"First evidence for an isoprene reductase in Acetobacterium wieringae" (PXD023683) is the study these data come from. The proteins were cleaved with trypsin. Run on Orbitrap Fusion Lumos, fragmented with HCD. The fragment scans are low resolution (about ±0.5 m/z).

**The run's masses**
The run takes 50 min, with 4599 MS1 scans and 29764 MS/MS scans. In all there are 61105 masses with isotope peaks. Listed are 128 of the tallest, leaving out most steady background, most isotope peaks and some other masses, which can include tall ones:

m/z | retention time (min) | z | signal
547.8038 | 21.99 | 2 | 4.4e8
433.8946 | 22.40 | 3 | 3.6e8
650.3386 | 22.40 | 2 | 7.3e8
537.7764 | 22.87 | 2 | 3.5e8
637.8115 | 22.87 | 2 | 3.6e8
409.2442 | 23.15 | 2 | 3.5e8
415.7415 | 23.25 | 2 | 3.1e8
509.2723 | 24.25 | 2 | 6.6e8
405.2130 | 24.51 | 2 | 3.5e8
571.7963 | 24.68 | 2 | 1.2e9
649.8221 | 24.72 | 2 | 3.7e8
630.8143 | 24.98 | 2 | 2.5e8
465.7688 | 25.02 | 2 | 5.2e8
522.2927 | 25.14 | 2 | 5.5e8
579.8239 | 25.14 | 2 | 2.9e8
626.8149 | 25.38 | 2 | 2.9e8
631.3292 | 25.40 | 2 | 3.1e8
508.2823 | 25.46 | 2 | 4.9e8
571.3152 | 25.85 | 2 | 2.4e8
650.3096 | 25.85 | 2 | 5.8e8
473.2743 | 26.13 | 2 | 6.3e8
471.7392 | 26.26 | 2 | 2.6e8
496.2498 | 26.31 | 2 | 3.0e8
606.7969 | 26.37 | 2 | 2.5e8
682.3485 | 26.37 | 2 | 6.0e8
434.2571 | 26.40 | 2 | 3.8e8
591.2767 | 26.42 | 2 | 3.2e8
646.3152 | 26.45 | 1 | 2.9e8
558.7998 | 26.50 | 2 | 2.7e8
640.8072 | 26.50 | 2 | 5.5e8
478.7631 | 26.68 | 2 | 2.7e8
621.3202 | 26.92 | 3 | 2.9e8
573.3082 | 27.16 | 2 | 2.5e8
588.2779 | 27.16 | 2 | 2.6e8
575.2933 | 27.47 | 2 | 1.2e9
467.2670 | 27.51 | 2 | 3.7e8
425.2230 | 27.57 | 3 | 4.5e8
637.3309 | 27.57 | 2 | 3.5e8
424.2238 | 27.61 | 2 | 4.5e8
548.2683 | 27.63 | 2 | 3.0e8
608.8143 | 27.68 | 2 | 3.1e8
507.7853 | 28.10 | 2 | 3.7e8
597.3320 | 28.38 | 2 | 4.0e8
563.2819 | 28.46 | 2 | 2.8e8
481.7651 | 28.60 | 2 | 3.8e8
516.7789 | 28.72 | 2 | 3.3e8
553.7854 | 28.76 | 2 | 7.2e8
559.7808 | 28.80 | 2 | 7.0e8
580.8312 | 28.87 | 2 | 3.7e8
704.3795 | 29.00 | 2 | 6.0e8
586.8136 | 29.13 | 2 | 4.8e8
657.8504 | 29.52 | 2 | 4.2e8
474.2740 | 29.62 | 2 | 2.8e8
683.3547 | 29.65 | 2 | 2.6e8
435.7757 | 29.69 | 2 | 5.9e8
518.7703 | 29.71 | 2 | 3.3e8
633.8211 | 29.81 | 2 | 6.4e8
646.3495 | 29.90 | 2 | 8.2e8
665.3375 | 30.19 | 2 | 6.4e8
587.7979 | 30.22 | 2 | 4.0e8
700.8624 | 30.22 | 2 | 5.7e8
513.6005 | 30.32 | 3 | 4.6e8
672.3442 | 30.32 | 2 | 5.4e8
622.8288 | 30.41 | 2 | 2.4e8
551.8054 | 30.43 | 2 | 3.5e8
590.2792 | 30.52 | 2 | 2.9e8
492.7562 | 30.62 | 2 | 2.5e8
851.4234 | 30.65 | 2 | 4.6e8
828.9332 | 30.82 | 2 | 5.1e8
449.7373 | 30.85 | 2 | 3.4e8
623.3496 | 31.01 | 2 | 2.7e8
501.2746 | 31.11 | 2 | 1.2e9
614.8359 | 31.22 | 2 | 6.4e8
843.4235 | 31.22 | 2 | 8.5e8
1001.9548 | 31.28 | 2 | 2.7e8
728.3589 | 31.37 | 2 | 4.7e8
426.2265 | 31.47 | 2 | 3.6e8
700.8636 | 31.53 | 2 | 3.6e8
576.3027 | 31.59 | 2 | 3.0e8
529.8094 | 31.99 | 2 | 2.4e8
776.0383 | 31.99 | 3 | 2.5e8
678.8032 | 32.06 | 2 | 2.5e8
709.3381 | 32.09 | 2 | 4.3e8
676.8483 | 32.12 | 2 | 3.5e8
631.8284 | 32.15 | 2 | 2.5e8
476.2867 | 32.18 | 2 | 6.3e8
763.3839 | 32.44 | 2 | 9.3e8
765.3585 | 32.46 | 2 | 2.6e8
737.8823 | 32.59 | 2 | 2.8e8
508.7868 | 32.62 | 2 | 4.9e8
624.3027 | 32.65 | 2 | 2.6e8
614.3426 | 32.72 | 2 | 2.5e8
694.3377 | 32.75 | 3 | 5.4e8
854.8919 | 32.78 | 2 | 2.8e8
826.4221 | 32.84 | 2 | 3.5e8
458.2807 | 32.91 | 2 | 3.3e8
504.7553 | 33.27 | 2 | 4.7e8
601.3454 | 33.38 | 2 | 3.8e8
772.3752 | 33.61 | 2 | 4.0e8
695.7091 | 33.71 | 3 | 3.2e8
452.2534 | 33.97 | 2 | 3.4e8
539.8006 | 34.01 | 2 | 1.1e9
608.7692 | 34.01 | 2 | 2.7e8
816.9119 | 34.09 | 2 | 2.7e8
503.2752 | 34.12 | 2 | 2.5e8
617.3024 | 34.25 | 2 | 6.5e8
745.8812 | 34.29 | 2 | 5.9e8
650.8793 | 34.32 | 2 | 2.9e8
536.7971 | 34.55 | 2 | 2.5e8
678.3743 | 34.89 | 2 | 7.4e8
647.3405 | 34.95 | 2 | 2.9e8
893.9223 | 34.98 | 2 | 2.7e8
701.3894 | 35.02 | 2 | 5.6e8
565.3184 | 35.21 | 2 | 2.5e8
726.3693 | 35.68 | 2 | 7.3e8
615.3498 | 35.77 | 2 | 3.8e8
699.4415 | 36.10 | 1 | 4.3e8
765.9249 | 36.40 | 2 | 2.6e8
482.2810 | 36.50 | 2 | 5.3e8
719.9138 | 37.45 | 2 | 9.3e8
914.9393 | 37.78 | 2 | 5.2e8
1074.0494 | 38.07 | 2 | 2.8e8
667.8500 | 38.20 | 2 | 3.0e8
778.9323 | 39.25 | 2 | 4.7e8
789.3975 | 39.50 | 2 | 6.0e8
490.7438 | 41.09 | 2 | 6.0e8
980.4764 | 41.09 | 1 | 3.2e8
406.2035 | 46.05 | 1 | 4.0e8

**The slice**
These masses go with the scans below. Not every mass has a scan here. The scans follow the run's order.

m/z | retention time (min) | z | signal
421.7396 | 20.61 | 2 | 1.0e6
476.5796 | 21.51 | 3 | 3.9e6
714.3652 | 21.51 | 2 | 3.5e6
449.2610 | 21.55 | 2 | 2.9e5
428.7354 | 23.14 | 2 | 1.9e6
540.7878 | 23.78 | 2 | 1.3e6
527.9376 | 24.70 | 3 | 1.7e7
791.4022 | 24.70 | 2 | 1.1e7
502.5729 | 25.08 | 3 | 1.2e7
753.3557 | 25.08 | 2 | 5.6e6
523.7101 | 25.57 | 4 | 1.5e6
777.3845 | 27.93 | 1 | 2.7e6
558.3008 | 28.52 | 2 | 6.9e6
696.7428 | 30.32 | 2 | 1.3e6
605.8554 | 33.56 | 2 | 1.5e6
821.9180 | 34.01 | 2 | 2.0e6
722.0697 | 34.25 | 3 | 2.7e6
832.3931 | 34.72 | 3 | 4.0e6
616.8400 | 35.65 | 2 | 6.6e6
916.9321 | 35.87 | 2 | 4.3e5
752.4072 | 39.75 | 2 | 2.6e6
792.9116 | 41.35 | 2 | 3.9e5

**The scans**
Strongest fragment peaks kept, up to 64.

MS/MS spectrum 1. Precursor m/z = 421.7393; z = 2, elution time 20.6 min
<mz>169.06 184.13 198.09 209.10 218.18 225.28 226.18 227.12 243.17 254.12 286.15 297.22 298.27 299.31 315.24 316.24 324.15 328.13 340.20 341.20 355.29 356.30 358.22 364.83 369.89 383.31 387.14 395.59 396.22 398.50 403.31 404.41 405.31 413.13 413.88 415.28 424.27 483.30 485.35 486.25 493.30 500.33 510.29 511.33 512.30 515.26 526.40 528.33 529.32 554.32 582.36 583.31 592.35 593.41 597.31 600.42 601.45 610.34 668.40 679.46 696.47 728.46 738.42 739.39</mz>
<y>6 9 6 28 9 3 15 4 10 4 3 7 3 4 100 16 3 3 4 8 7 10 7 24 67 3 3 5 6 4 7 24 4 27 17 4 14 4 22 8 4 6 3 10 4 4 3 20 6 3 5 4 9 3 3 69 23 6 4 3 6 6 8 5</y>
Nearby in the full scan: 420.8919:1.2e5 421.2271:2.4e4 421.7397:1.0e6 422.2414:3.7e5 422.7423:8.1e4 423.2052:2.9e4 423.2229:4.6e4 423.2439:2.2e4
Identified fragments: y2 +AK = 218.18; y3 +P = 315.24; y5 +GI = 485.35; y6 +D = 600.42; y7 +K = 728.46; y7²⁺ = 364.83; b2 +NK = 243.17; b3 +D = 358.22; b4 +G = 415.28; b5 +I = 528.33; b7 +PA = 696.47; y3-H2O = 297.22; y6-H2O = 582.36; b2-NH3 = 226.18; b3-H2O = 340.20; b3-NH3 = 341.20; b5-H2O = 510.29; b5-NH3 = 511.33; b7-NH3 = 679.46; a5 = 500.33; y5 13C = 486.25; b5-NH3 13C = 512.30; b5 13C = 529.32; y6 13C = 601.45
Sequence: NKDGIPAK
Confidence in the match: 99%

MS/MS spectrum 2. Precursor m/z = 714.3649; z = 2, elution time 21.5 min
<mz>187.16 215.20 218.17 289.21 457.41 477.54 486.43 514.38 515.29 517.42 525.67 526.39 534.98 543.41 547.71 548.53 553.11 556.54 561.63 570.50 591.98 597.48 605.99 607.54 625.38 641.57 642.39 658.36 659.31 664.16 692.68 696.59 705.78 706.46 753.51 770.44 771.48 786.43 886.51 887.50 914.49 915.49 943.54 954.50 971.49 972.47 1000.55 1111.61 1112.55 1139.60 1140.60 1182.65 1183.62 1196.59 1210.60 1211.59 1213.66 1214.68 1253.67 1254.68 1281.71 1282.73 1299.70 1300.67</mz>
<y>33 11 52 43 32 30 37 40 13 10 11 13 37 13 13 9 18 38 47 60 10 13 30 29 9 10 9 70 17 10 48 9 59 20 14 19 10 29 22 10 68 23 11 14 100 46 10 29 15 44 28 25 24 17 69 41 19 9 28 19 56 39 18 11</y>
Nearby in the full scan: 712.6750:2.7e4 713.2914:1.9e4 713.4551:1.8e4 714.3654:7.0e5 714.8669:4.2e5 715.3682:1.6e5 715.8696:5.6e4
Identified fragments: y2 +AK = 218.17; y3 +A = 289.21; y5 +PA = 457.41; y6 +G = 514.38; y7 +Q = 642.39; y8 +Q = 770.44; y10 +DD = 1000.55; y12 +GR = 1213.66; y12²⁺ = 607.54; y13²⁺ +I = 664.16; b2 +TI = 215.20; b5 +GRD = 543.41; b6 +D = 658.36; b7 +Q = 786.43; b8 +Q = 914.49; b9 +G = 971.49; b9²⁺ = 486.43; b10²⁺ +P = 534.98; b11 +A = 1139.60; b11²⁺ = 570.50; b12 +A = 1210.60; b12²⁺ = 605.99; b13 +A = 1281.71; y7-NH3 = 625.38; y12-NH3 = 1196.59; b5-NH3 = 526.39; b9-NH3 = 954.50; a2 = 187.16; a8 = 886.51; a9 = 943.54; a11 = 1111.61; a12 = 1182.65; a13 = 1253.67; prec-H2O²⁺ = 705.78; b6 13C = 659.31; y8 13C = 771.48; b8 13C = 915.49; b9 13C = 972.47; b11 13C = 1140.60; b12 13C = 1211.59; y12 13C = 1214.68; b13 13C = 1282.73
Sequence: TIGRDDQQGPAAAK
Confidence in the match: 99%

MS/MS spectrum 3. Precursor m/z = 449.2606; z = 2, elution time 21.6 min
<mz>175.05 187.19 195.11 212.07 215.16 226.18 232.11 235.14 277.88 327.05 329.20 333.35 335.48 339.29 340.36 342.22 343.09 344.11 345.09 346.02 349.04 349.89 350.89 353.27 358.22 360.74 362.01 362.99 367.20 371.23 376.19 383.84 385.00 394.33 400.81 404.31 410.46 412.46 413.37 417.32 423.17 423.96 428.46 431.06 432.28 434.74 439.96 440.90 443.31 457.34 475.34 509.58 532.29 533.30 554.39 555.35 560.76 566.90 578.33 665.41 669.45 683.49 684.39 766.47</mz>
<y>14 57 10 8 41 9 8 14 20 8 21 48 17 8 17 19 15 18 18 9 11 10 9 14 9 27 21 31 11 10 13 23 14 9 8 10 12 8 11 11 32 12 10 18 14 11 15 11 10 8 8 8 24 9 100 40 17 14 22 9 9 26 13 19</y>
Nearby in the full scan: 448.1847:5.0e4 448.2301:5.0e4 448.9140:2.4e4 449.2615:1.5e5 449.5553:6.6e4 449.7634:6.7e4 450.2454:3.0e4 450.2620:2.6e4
Identified fragments: y1 +R = 175.05; y2 +G = 232.11; y3 +P = 329.20; y4 +K = 457.34; y5 +P = 554.39; y5²⁺ = 277.88; y6 +E = 683.49; y6²⁺ = 342.22; b2 +TL = 215.16; b3 +E = 344.11; y6-H2O = 665.41; b4-H2O = 423.17; a2 = 187.19; y5 13C = 555.35; y6 13C = 684.39
Sequence: TLEPKPGR
Confidence in the match: 98%

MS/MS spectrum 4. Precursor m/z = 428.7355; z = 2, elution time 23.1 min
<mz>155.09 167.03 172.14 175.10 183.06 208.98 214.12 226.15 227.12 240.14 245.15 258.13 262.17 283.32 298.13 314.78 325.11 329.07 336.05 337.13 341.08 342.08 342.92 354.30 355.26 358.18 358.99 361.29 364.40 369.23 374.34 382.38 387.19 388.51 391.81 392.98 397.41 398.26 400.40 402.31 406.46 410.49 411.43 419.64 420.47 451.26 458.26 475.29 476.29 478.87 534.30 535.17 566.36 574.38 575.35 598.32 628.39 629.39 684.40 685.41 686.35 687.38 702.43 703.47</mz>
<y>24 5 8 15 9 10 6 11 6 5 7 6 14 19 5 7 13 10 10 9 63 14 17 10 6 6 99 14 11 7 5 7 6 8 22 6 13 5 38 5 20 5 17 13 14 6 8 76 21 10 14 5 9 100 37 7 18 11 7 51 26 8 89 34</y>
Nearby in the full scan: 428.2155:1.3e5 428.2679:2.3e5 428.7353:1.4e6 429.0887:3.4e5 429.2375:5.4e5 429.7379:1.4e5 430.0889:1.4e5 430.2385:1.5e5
Identified fragments: y1 +R = 175.10; y2 +S = 262.17; y3 +V = 361.29; y4 +N = 475.29; y5 +V = 574.38; y6 +Q = 702.43; y7²⁺ +P = 400.40; b2 +GP = 155.09; b3 +Q = 283.32; b4 +V = 382.38; y2-NH3 = 245.15; y4-NH3 = 458.26; y6-H2O = 684.40; y6-NH3 = 685.41; a4 = 354.30; prec-H2O²⁺ = 419.64; y4 13C = 476.29; y5 13C = 575.35; y6-NH3 13C = 686.35; y6 13C = 703.47
Sequence: GPQVNVSR
Confidence in the match: 99%

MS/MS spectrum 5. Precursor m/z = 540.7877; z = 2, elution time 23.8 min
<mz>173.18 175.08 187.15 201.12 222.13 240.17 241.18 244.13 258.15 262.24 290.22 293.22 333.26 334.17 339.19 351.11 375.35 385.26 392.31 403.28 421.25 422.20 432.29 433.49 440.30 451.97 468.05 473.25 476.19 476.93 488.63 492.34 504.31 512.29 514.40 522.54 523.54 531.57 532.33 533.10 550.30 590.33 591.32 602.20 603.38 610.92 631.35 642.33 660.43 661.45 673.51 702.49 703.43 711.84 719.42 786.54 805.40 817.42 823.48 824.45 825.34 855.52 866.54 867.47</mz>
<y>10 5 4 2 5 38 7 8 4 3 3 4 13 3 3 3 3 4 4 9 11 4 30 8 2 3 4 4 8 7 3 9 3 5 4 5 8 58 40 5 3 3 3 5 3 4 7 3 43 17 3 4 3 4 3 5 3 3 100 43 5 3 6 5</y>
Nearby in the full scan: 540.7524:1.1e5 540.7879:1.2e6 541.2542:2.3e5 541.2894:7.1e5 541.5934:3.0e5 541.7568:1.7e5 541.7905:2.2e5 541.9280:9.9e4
Identified fragments: y1 +R = 175.08; y2 +S = 262.24; y3 +A = 333.26; y4 +V = 432.29; y6 +EV = 660.43; y7 +Y = 823.48; b2 +EK = 258.15; b3 +Y = 421.25; b4 +E = 550.30; y2-H2O = 244.13; b2-H2O = 240.17; b3-H2O = 403.28; b5-H2O = 631.35; b3 13C = 422.20; y4 13C = 433.49; y6 13C = 661.45; y7 13C = 824.45
Sequence: EKYEVVASR
Confidence in the match: 99%

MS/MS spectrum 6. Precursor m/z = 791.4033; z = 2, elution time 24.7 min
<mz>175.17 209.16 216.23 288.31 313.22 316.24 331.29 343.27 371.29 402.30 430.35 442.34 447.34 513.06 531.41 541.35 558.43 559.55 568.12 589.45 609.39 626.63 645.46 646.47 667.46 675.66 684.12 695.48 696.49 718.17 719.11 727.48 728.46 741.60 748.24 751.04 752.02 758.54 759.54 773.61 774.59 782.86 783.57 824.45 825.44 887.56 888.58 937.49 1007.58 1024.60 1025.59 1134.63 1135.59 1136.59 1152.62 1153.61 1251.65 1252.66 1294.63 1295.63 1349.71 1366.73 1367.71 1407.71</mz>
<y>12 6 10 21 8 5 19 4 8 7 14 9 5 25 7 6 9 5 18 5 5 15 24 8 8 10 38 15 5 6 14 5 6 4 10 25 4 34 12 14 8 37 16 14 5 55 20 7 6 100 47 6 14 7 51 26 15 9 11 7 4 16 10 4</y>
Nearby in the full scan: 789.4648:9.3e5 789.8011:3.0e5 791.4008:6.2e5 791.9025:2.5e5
Identified fragments: y1 +R = 175.17; y2 +I = 288.31; y4 +NE = 531.41; y5 +N = 645.46; y6 +I = 758.54; y7 +E = 887.56; y8 +H = 1024.60; y8²⁺ = 513.06; y9 +Q = 1152.62; y10 +V = 1251.65; y10²⁺ = 626.63; y11 +D = 1366.73; y11²⁺ = 684.12; y12²⁺ +K = 748.24; b2 +SK = 216.23; b3 +D = 331.29; b4 +V = 430.35; b5 +Q = 558.43; b6 +H = 695.48; b7 +E = 824.45; b8 +I = 937.49; b11 +NNE = 1294.63; b12 +I = 1407.71; y6-NH3 = 741.60; y8-NH3 = 1007.58; y9-H2O = 1134.63; y9-NH3 = 1135.59; y9-H2O²⁺ = 568.12; y11-NH3 = 1349.71; b3-H2O = 313.22; b5-NH3 = 541.35; a4 = 402.30; a6 = 667.46; prec-H2O²⁺ = 782.86; b5 13C = 559.55; y5 13C = 646.47; b6 13C = 696.49; y6 13C = 759.54; b7 13C = 825.44; y7 13C = 888.58; y8 13C = 1025.59; y9-NH3 13C = 1136.59; y9 13C = 1153.61; y10 13C = 1252.66; b11 13C = 1295.63; y11 13C = 1367.71
Sequence: SKDVQHEINNEIR
Confidence in the match: 99%

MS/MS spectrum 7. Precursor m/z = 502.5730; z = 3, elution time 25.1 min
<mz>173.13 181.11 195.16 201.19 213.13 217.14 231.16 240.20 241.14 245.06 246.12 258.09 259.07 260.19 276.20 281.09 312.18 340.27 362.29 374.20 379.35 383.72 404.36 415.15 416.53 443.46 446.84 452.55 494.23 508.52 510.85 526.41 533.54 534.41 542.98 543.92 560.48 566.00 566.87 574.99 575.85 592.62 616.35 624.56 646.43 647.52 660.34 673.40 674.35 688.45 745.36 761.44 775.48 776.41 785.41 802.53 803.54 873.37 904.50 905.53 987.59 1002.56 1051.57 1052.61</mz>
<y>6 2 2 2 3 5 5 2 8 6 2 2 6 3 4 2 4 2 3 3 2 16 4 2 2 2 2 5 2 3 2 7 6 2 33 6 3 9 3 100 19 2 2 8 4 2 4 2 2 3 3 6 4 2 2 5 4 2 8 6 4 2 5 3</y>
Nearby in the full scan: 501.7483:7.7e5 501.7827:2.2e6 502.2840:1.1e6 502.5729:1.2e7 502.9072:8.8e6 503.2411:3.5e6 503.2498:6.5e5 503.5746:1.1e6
Identified fragments: y2 +EK = 276.20; y3 +K = 404.36; y5 +IE = 646.43; y6 +E = 775.48; y7 +E = 904.50; y8 +M[Oxidation] = 1051.57; y8²⁺ = 526.41; y9²⁺ +P = 574.99; y9³⁺ = 383.72; y10²⁺ +V = 624.56; b2 +EE = 259.07; y9-H2O²⁺ = 566.00; b2-H2O = 241.14; b3-H2O = 340.27; b9-H2O²⁺ = 542.98; a2 = 231.16; y5 13C = 647.52; y6 13C = 776.41; y7 13C = 905.53; y8 13C = 1052.61
Sequence: EEVPM[Oxidation]EEIEKEK
Confidence in the match: 99%

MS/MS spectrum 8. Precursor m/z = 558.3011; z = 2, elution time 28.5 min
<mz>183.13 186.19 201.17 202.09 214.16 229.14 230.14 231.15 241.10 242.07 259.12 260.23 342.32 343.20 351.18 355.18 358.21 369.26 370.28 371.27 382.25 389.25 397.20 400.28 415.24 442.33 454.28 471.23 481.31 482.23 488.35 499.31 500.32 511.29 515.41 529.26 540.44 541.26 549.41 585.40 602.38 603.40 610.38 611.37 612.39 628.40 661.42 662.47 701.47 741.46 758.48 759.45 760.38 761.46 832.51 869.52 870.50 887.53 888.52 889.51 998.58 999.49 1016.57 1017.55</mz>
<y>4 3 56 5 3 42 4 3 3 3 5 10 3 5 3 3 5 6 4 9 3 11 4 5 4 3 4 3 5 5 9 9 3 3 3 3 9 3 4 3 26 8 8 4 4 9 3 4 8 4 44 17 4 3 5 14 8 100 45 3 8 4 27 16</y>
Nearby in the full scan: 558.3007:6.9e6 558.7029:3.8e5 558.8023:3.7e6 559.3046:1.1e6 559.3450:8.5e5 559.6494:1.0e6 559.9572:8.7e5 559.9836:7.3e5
Identified fragments: y2 +IK = 260.23; y3 +E = 389.25; y4 +V = 488.35; y5 +N = 602.38; y6 +V = 701.47; y7 +G = 758.48; y8 +E = 887.53; y9 +E = 1016.57; b2 +VE = 229.14; b3 +E = 358.21; b4 +G = 415.24; b6 +VN = 628.40; y3-H2O = 371.27; y4-NH3 = 471.23; y5-NH3 = 585.40; y7-NH3 = 741.46; y8-H2O = 869.52; y9-H2O = 998.58; b4-H2O = 397.20; b6-H2O = 610.38; a2 = 201.17; prec-H2O²⁺ = 549.41; y5 13C = 603.40; y7 13C = 759.45; y8 13C = 888.52; y9 13C = 1017.55
Sequence: VEEGVNVEIK
Confidence in the match: 99%

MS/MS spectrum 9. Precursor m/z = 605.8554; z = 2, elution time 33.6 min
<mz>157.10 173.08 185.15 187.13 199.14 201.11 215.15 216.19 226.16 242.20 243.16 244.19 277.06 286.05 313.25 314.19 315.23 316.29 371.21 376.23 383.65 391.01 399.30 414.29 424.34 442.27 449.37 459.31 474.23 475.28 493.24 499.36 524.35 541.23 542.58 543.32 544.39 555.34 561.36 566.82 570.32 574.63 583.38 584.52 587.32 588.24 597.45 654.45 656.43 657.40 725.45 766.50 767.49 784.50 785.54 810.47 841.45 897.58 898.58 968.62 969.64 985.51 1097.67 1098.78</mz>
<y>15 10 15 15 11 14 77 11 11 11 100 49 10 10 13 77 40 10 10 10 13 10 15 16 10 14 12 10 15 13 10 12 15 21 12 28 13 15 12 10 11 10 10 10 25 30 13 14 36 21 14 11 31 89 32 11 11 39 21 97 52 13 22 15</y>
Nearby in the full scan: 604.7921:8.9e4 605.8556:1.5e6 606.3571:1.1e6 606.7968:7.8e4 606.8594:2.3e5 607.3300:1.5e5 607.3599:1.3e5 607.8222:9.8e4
Identified fragments: y3 +APK = 315.23; y4 +V = 414.29; y5 +E = 543.32; y6 +I = 656.43; y7 +Q = 784.50; y8 +I = 897.58; y8²⁺ = 449.37; y9 +A = 968.62; y10 +E = 1097.67; b2 +LE = 243.16; b3 +A = 314.19; b5 +IQ = 555.34; y7-H2O = 766.50; y7-NH3 = 767.49; a2 = 215.15; a4 = 399.30; y2-H2O or b2-NH3 = 226.16; y5 13C = 544.39; y7 13C = 785.54; y8 13C = 898.58; y9 13C = 969.64; y10 13C = 1098.78
Sequence: LEAIQIEVAPK
Confidence in the match: 99%

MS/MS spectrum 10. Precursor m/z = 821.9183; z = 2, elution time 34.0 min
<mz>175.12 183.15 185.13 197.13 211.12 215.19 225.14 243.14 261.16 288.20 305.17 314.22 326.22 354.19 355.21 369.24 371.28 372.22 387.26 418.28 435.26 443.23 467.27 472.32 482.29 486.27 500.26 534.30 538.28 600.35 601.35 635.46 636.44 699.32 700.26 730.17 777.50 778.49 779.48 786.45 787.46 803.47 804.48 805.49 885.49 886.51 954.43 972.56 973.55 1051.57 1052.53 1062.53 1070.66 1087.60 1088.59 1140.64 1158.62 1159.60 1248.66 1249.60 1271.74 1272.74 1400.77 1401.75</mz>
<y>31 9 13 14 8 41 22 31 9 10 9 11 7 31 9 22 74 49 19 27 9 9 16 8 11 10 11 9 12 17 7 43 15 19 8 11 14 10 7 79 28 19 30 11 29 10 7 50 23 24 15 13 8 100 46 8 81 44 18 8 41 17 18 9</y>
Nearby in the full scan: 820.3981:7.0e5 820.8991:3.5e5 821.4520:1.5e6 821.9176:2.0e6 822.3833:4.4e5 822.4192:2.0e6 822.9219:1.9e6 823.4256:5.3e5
Identified fragments: y1 +R = 175.12; y3 +PV = 371.28; y4 +D = 486.27; y5 +N = 600.35; y6 +V = 699.32; y7 +S = 786.45; y8 +V = 885.49; y8²⁺ = 443.23; y9 +S = 972.56; y10 +D = 1087.60; y11 +A = 1158.62; y12 +L = 1271.74; y13 +E = 1400.77; b2 +EL = 243.14; y9-H2O = 954.43; y10-NH3 = 1070.66; b2-H2O = 225.14; b3-H2O = 354.19; b4-H2O = 467.27; b5-H2O = 538.28; a2 = 215.19; b3-H2O 13C = 355.21; y5 13C = 601.35; y6 13C = 700.26; y7 13C = 787.46; y8 13C = 886.51; y9 13C = 973.55; y10 13C = 1088.59; y11 13C = 1159.60; y12 13C = 1272.74; y13 13C = 1401.75
Sequence: ELELADSVSVNDPVR
Confidence in the match: 99%

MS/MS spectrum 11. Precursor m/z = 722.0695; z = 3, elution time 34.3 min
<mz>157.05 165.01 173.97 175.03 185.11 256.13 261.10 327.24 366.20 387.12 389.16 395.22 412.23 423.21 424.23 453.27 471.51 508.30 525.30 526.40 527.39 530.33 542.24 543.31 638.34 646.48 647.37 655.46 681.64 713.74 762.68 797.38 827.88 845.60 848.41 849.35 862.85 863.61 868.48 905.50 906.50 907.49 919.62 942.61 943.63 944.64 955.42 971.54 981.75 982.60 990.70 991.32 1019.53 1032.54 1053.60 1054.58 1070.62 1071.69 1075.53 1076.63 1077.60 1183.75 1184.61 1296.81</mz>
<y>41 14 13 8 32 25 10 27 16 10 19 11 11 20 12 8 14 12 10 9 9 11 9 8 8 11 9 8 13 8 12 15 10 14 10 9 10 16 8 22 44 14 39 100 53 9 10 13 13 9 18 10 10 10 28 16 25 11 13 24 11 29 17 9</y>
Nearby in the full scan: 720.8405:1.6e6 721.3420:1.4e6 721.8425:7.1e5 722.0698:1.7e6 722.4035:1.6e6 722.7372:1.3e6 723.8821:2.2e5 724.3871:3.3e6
Identified fragments: y5 = 530.33; y8 +GEE = 845.60; y9 +P = 942.61; y10 +Q = 1070.62; y11 +L = 1183.75; y12 +L = 1296.81; y15²⁺ +ENN = 827.88; y16²⁺ +A = 862.85; y17²⁺ +L = 919.62; y18²⁺ +A = 955.42; y19²⁺ +A = 990.70; b2 +AI = 185.11; b3 +A = 256.13; b4 +A = 327.24; b9 = 868.48; b11-H2O = 1076.63; a2 = 157.05; b10 or y19-H2O²⁺ = 981.75; y9 13C = 943.63; y10 13C = 1071.69; b11-H2O 13C = 1077.60; y11 13C = 1184.61
Sequence: AIAALAENNLLQPGEEVGVKK
Confidence in the match: 99%

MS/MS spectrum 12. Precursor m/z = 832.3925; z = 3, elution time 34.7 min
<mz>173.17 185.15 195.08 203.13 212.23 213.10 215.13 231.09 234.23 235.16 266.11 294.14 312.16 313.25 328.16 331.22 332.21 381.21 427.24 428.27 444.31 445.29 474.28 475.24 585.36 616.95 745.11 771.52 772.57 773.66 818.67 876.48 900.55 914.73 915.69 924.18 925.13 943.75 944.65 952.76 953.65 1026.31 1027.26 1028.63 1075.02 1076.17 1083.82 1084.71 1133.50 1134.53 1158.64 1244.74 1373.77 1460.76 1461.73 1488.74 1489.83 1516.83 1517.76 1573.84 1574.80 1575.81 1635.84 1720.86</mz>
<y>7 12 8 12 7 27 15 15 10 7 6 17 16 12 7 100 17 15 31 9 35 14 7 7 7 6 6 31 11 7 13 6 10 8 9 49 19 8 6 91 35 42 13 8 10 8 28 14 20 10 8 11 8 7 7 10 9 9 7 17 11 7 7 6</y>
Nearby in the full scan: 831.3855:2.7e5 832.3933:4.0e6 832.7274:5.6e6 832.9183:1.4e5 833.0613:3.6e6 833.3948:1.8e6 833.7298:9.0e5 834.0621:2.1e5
Identified fragments: y2 +SK = 234.23; y3 +P = 331.22; y4 +L = 444.31; y7 +PMV = 771.52; y8 +E = 900.55; y9 +K = 1028.63; y11 +SE = 1244.74; y12 +E = 1373.77; y13 +D = 1488.74; y13²⁺ = 745.11; y14 +F = 1635.84; y14²⁺ = 818.67; y16²⁺ +PN = 924.18; y17²⁺ +G = 952.76; y19²⁺ +DF = 1083.82; y20²⁺ +V = 1133.50; b2 +ET = 231.09; b2-H2O = 213.10; b3-H2O = 312.16; a2 = 203.13; b4-H2O or y4-NH3 = 427.24; y18²⁺ or b18²⁺ = 1026.31; y7 13C = 772.57; y13 13C = 1489.83
Sequence: ETVDFGPNFDESEKEPMVLPSK
Confidence in the match: 99%

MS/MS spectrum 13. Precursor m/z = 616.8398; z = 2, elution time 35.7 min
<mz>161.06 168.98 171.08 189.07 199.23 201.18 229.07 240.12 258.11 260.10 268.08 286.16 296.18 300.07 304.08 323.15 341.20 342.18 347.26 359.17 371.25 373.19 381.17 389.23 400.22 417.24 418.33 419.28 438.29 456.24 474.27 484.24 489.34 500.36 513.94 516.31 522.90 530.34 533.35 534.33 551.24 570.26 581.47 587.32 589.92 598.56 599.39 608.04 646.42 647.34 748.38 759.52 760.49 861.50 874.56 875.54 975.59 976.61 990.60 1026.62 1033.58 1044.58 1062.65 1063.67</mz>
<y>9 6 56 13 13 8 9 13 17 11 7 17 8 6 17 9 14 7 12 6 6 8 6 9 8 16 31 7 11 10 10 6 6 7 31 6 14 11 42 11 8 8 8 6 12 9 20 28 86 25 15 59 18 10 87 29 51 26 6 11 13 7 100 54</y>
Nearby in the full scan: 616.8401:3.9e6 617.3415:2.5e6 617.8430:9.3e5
Identified fragments: y2 +LK = 260.10; y3 +S = 347.26; y4 +A = 418.33; y5 +D = 533.35; y6 +I = 646.42; y7 +I = 759.52; y8 +D = 874.56; y9 +T = 975.59; y10 +S = 1062.65; b2 +GL = 171.08; b3 +S = 258.11; b4 +T = 359.17; b5 +D = 474.27; b6 +I = 587.32; y4-H2O = 400.22; y5-NH3 = 516.31; y7-H2O²⁺ = 371.25; y10-H2O = 1044.58; b3-H2O = 240.12; b4-H2O = 341.20; b5-H2O = 456.24; prec-H2O²⁺ = 608.04; y4 13C = 419.28; y5 13C = 534.33; y6 13C = 647.34; y7 13C = 760.49; y8 13C = 875.54; y9 13C = 976.61; y10 13C = 1063.67
Sequence: GLSTDIIDASLK
Confidence in the match: 99%

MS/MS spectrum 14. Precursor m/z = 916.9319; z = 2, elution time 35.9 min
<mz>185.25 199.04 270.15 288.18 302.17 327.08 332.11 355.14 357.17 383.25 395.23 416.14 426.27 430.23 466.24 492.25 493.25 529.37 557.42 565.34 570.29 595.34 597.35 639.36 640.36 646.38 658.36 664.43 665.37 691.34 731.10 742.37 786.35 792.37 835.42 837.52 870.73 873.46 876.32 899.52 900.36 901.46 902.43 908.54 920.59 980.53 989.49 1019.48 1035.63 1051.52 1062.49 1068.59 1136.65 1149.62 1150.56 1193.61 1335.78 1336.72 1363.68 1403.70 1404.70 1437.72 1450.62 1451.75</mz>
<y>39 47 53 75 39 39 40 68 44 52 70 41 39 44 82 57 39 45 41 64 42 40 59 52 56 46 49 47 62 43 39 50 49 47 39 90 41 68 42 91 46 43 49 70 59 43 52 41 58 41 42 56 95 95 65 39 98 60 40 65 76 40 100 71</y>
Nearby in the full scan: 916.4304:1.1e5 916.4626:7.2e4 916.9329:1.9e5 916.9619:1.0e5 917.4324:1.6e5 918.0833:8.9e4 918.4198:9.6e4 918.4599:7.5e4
Identified fragments: y3 +GYR = 395.23; y4 +A = 466.24; y5 +V = 565.34; y6 +V = 664.43; y7 +Q = 792.37; y8 +Q = 920.59; y9 +D = 1035.63; y10 +N = 1149.62; y11 +W = 1335.78; y12 +D = 1450.62; b3 +DGP = 270.15; b4 +L = 383.25; y6-H2O = 646.38; y10 13C = 1150.56; y11 13C = 1336.72; y12 13C = 1451.75
Sequence: DGPLDWNDQQVVAGYR
Confidence in the match: 99%

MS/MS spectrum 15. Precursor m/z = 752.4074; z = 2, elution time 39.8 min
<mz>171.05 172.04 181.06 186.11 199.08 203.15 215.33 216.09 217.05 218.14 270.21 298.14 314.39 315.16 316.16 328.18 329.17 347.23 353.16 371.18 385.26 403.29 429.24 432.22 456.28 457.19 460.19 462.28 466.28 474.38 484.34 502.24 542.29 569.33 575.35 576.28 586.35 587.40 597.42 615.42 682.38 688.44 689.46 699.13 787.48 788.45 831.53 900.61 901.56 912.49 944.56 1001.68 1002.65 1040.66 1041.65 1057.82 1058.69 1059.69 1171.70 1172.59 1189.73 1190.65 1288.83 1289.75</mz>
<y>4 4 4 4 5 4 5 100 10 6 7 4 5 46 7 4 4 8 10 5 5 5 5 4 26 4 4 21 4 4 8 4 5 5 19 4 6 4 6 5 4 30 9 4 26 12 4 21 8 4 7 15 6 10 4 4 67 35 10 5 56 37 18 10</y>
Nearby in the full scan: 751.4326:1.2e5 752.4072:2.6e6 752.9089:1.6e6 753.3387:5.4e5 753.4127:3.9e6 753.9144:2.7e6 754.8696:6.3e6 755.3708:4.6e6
Identified fragments: y3 +EAK = 347.23; y4 +D = 462.28; y5 +L = 575.35; y6 +L = 688.44; y7 +V = 787.48; y8 +L = 900.61; y9 +T = 1001.68; y10 +G = 1058.69; y11 +M = 1189.73; y12 +V = 1288.83; b2 +TN = 216.09; b3 +V = 315.16; y3-H2O = 329.17; y10-H2O = 1040.66; y11-H2O = 1171.70; b2-NH3 = 199.08; b3-NH3 = 298.14; b4-NH3 = 429.24; b6-H2O = 586.35; b9-NH3 = 912.49; y6 13C = 689.46; y7 13C = 788.45; y8 13C = 901.56; y9 13C = 1002.65; y10 13C = 1059.69; y11 13C = 1190.65; y12 13C = 1289.75
Sequence: TNVMGTLVLLDEAK
Confidence in the match: 99%

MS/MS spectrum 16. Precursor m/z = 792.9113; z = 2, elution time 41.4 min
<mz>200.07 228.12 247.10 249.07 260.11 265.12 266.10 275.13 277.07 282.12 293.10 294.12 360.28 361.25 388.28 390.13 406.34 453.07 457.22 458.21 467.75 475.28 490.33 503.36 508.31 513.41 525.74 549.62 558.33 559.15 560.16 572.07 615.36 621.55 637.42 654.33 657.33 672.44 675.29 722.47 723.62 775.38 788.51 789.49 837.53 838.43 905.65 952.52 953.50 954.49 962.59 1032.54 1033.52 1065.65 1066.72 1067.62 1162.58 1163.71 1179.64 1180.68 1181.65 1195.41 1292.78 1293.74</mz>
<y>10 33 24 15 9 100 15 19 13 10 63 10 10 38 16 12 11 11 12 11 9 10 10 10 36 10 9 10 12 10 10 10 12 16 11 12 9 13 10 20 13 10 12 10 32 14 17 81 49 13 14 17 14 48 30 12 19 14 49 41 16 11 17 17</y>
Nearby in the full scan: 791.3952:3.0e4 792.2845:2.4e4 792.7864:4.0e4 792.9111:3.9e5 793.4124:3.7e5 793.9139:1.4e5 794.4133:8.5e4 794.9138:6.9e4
Identified fragments: y2 +LK = 260.11; y3 +T = 361.25; y4 +F = 508.31; y5 +L = 621.55; y6 +T = 722.47; y7 +D = 837.53; y8 +D = 952.52; y9 +L = 1065.65; y10 +N = 1179.64; y11 +L = 1292.78; b2 +EY = 293.10; b3 +L = 406.34; y4-H2O = 490.33; y10-NH3 = 1162.58; b2-H2O = 275.13; b3-H2O = 388.28; b5-H2O = 615.36; a2 = 265.12; y7 13C = 838.43; y8 13C = 953.50; y9 13C = 1066.72; y10-NH3 13C = 1163.71; y10 13C = 1180.68; y11 13C = 1293.74
Sequence: EYLNLDDTLFTLK
Confidence in the match: 99%

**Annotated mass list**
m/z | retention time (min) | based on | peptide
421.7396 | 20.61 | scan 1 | NKDGIPAK
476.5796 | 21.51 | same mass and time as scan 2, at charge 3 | TIGRDDQQGPAAAK
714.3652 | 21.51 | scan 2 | TIGRDDQQGPAAAK
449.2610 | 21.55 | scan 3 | TLEPKPGR
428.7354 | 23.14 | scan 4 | GPQVNVSR
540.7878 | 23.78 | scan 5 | EKYEVVASR
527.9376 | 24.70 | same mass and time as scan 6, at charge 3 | SKDVQHEINNEIR
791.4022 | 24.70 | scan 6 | SKDVQHEINNEIR
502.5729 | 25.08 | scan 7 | EEVPM[Oxidation]EEIEKEK
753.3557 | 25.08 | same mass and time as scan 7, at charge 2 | EEVPM[Oxidation]EEIEKEK
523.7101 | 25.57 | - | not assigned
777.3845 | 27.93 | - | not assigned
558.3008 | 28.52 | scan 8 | VEEGVNVEIK
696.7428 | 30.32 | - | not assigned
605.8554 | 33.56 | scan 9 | LEAIQIEVAPK
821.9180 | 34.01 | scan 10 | ELELADSVSVNDPVR
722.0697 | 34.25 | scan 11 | AIAALAENNLLQPGEEVGVKK
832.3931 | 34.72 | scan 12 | ETVDFGPNFDESEKEPMVLPSK
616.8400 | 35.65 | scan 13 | GLSTDIIDASLK
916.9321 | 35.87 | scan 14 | DGPLDWNDQQVVAGYR
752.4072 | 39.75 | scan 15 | TNVMGTLVLLDEAK
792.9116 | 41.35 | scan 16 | EYLNLDDTLFTLK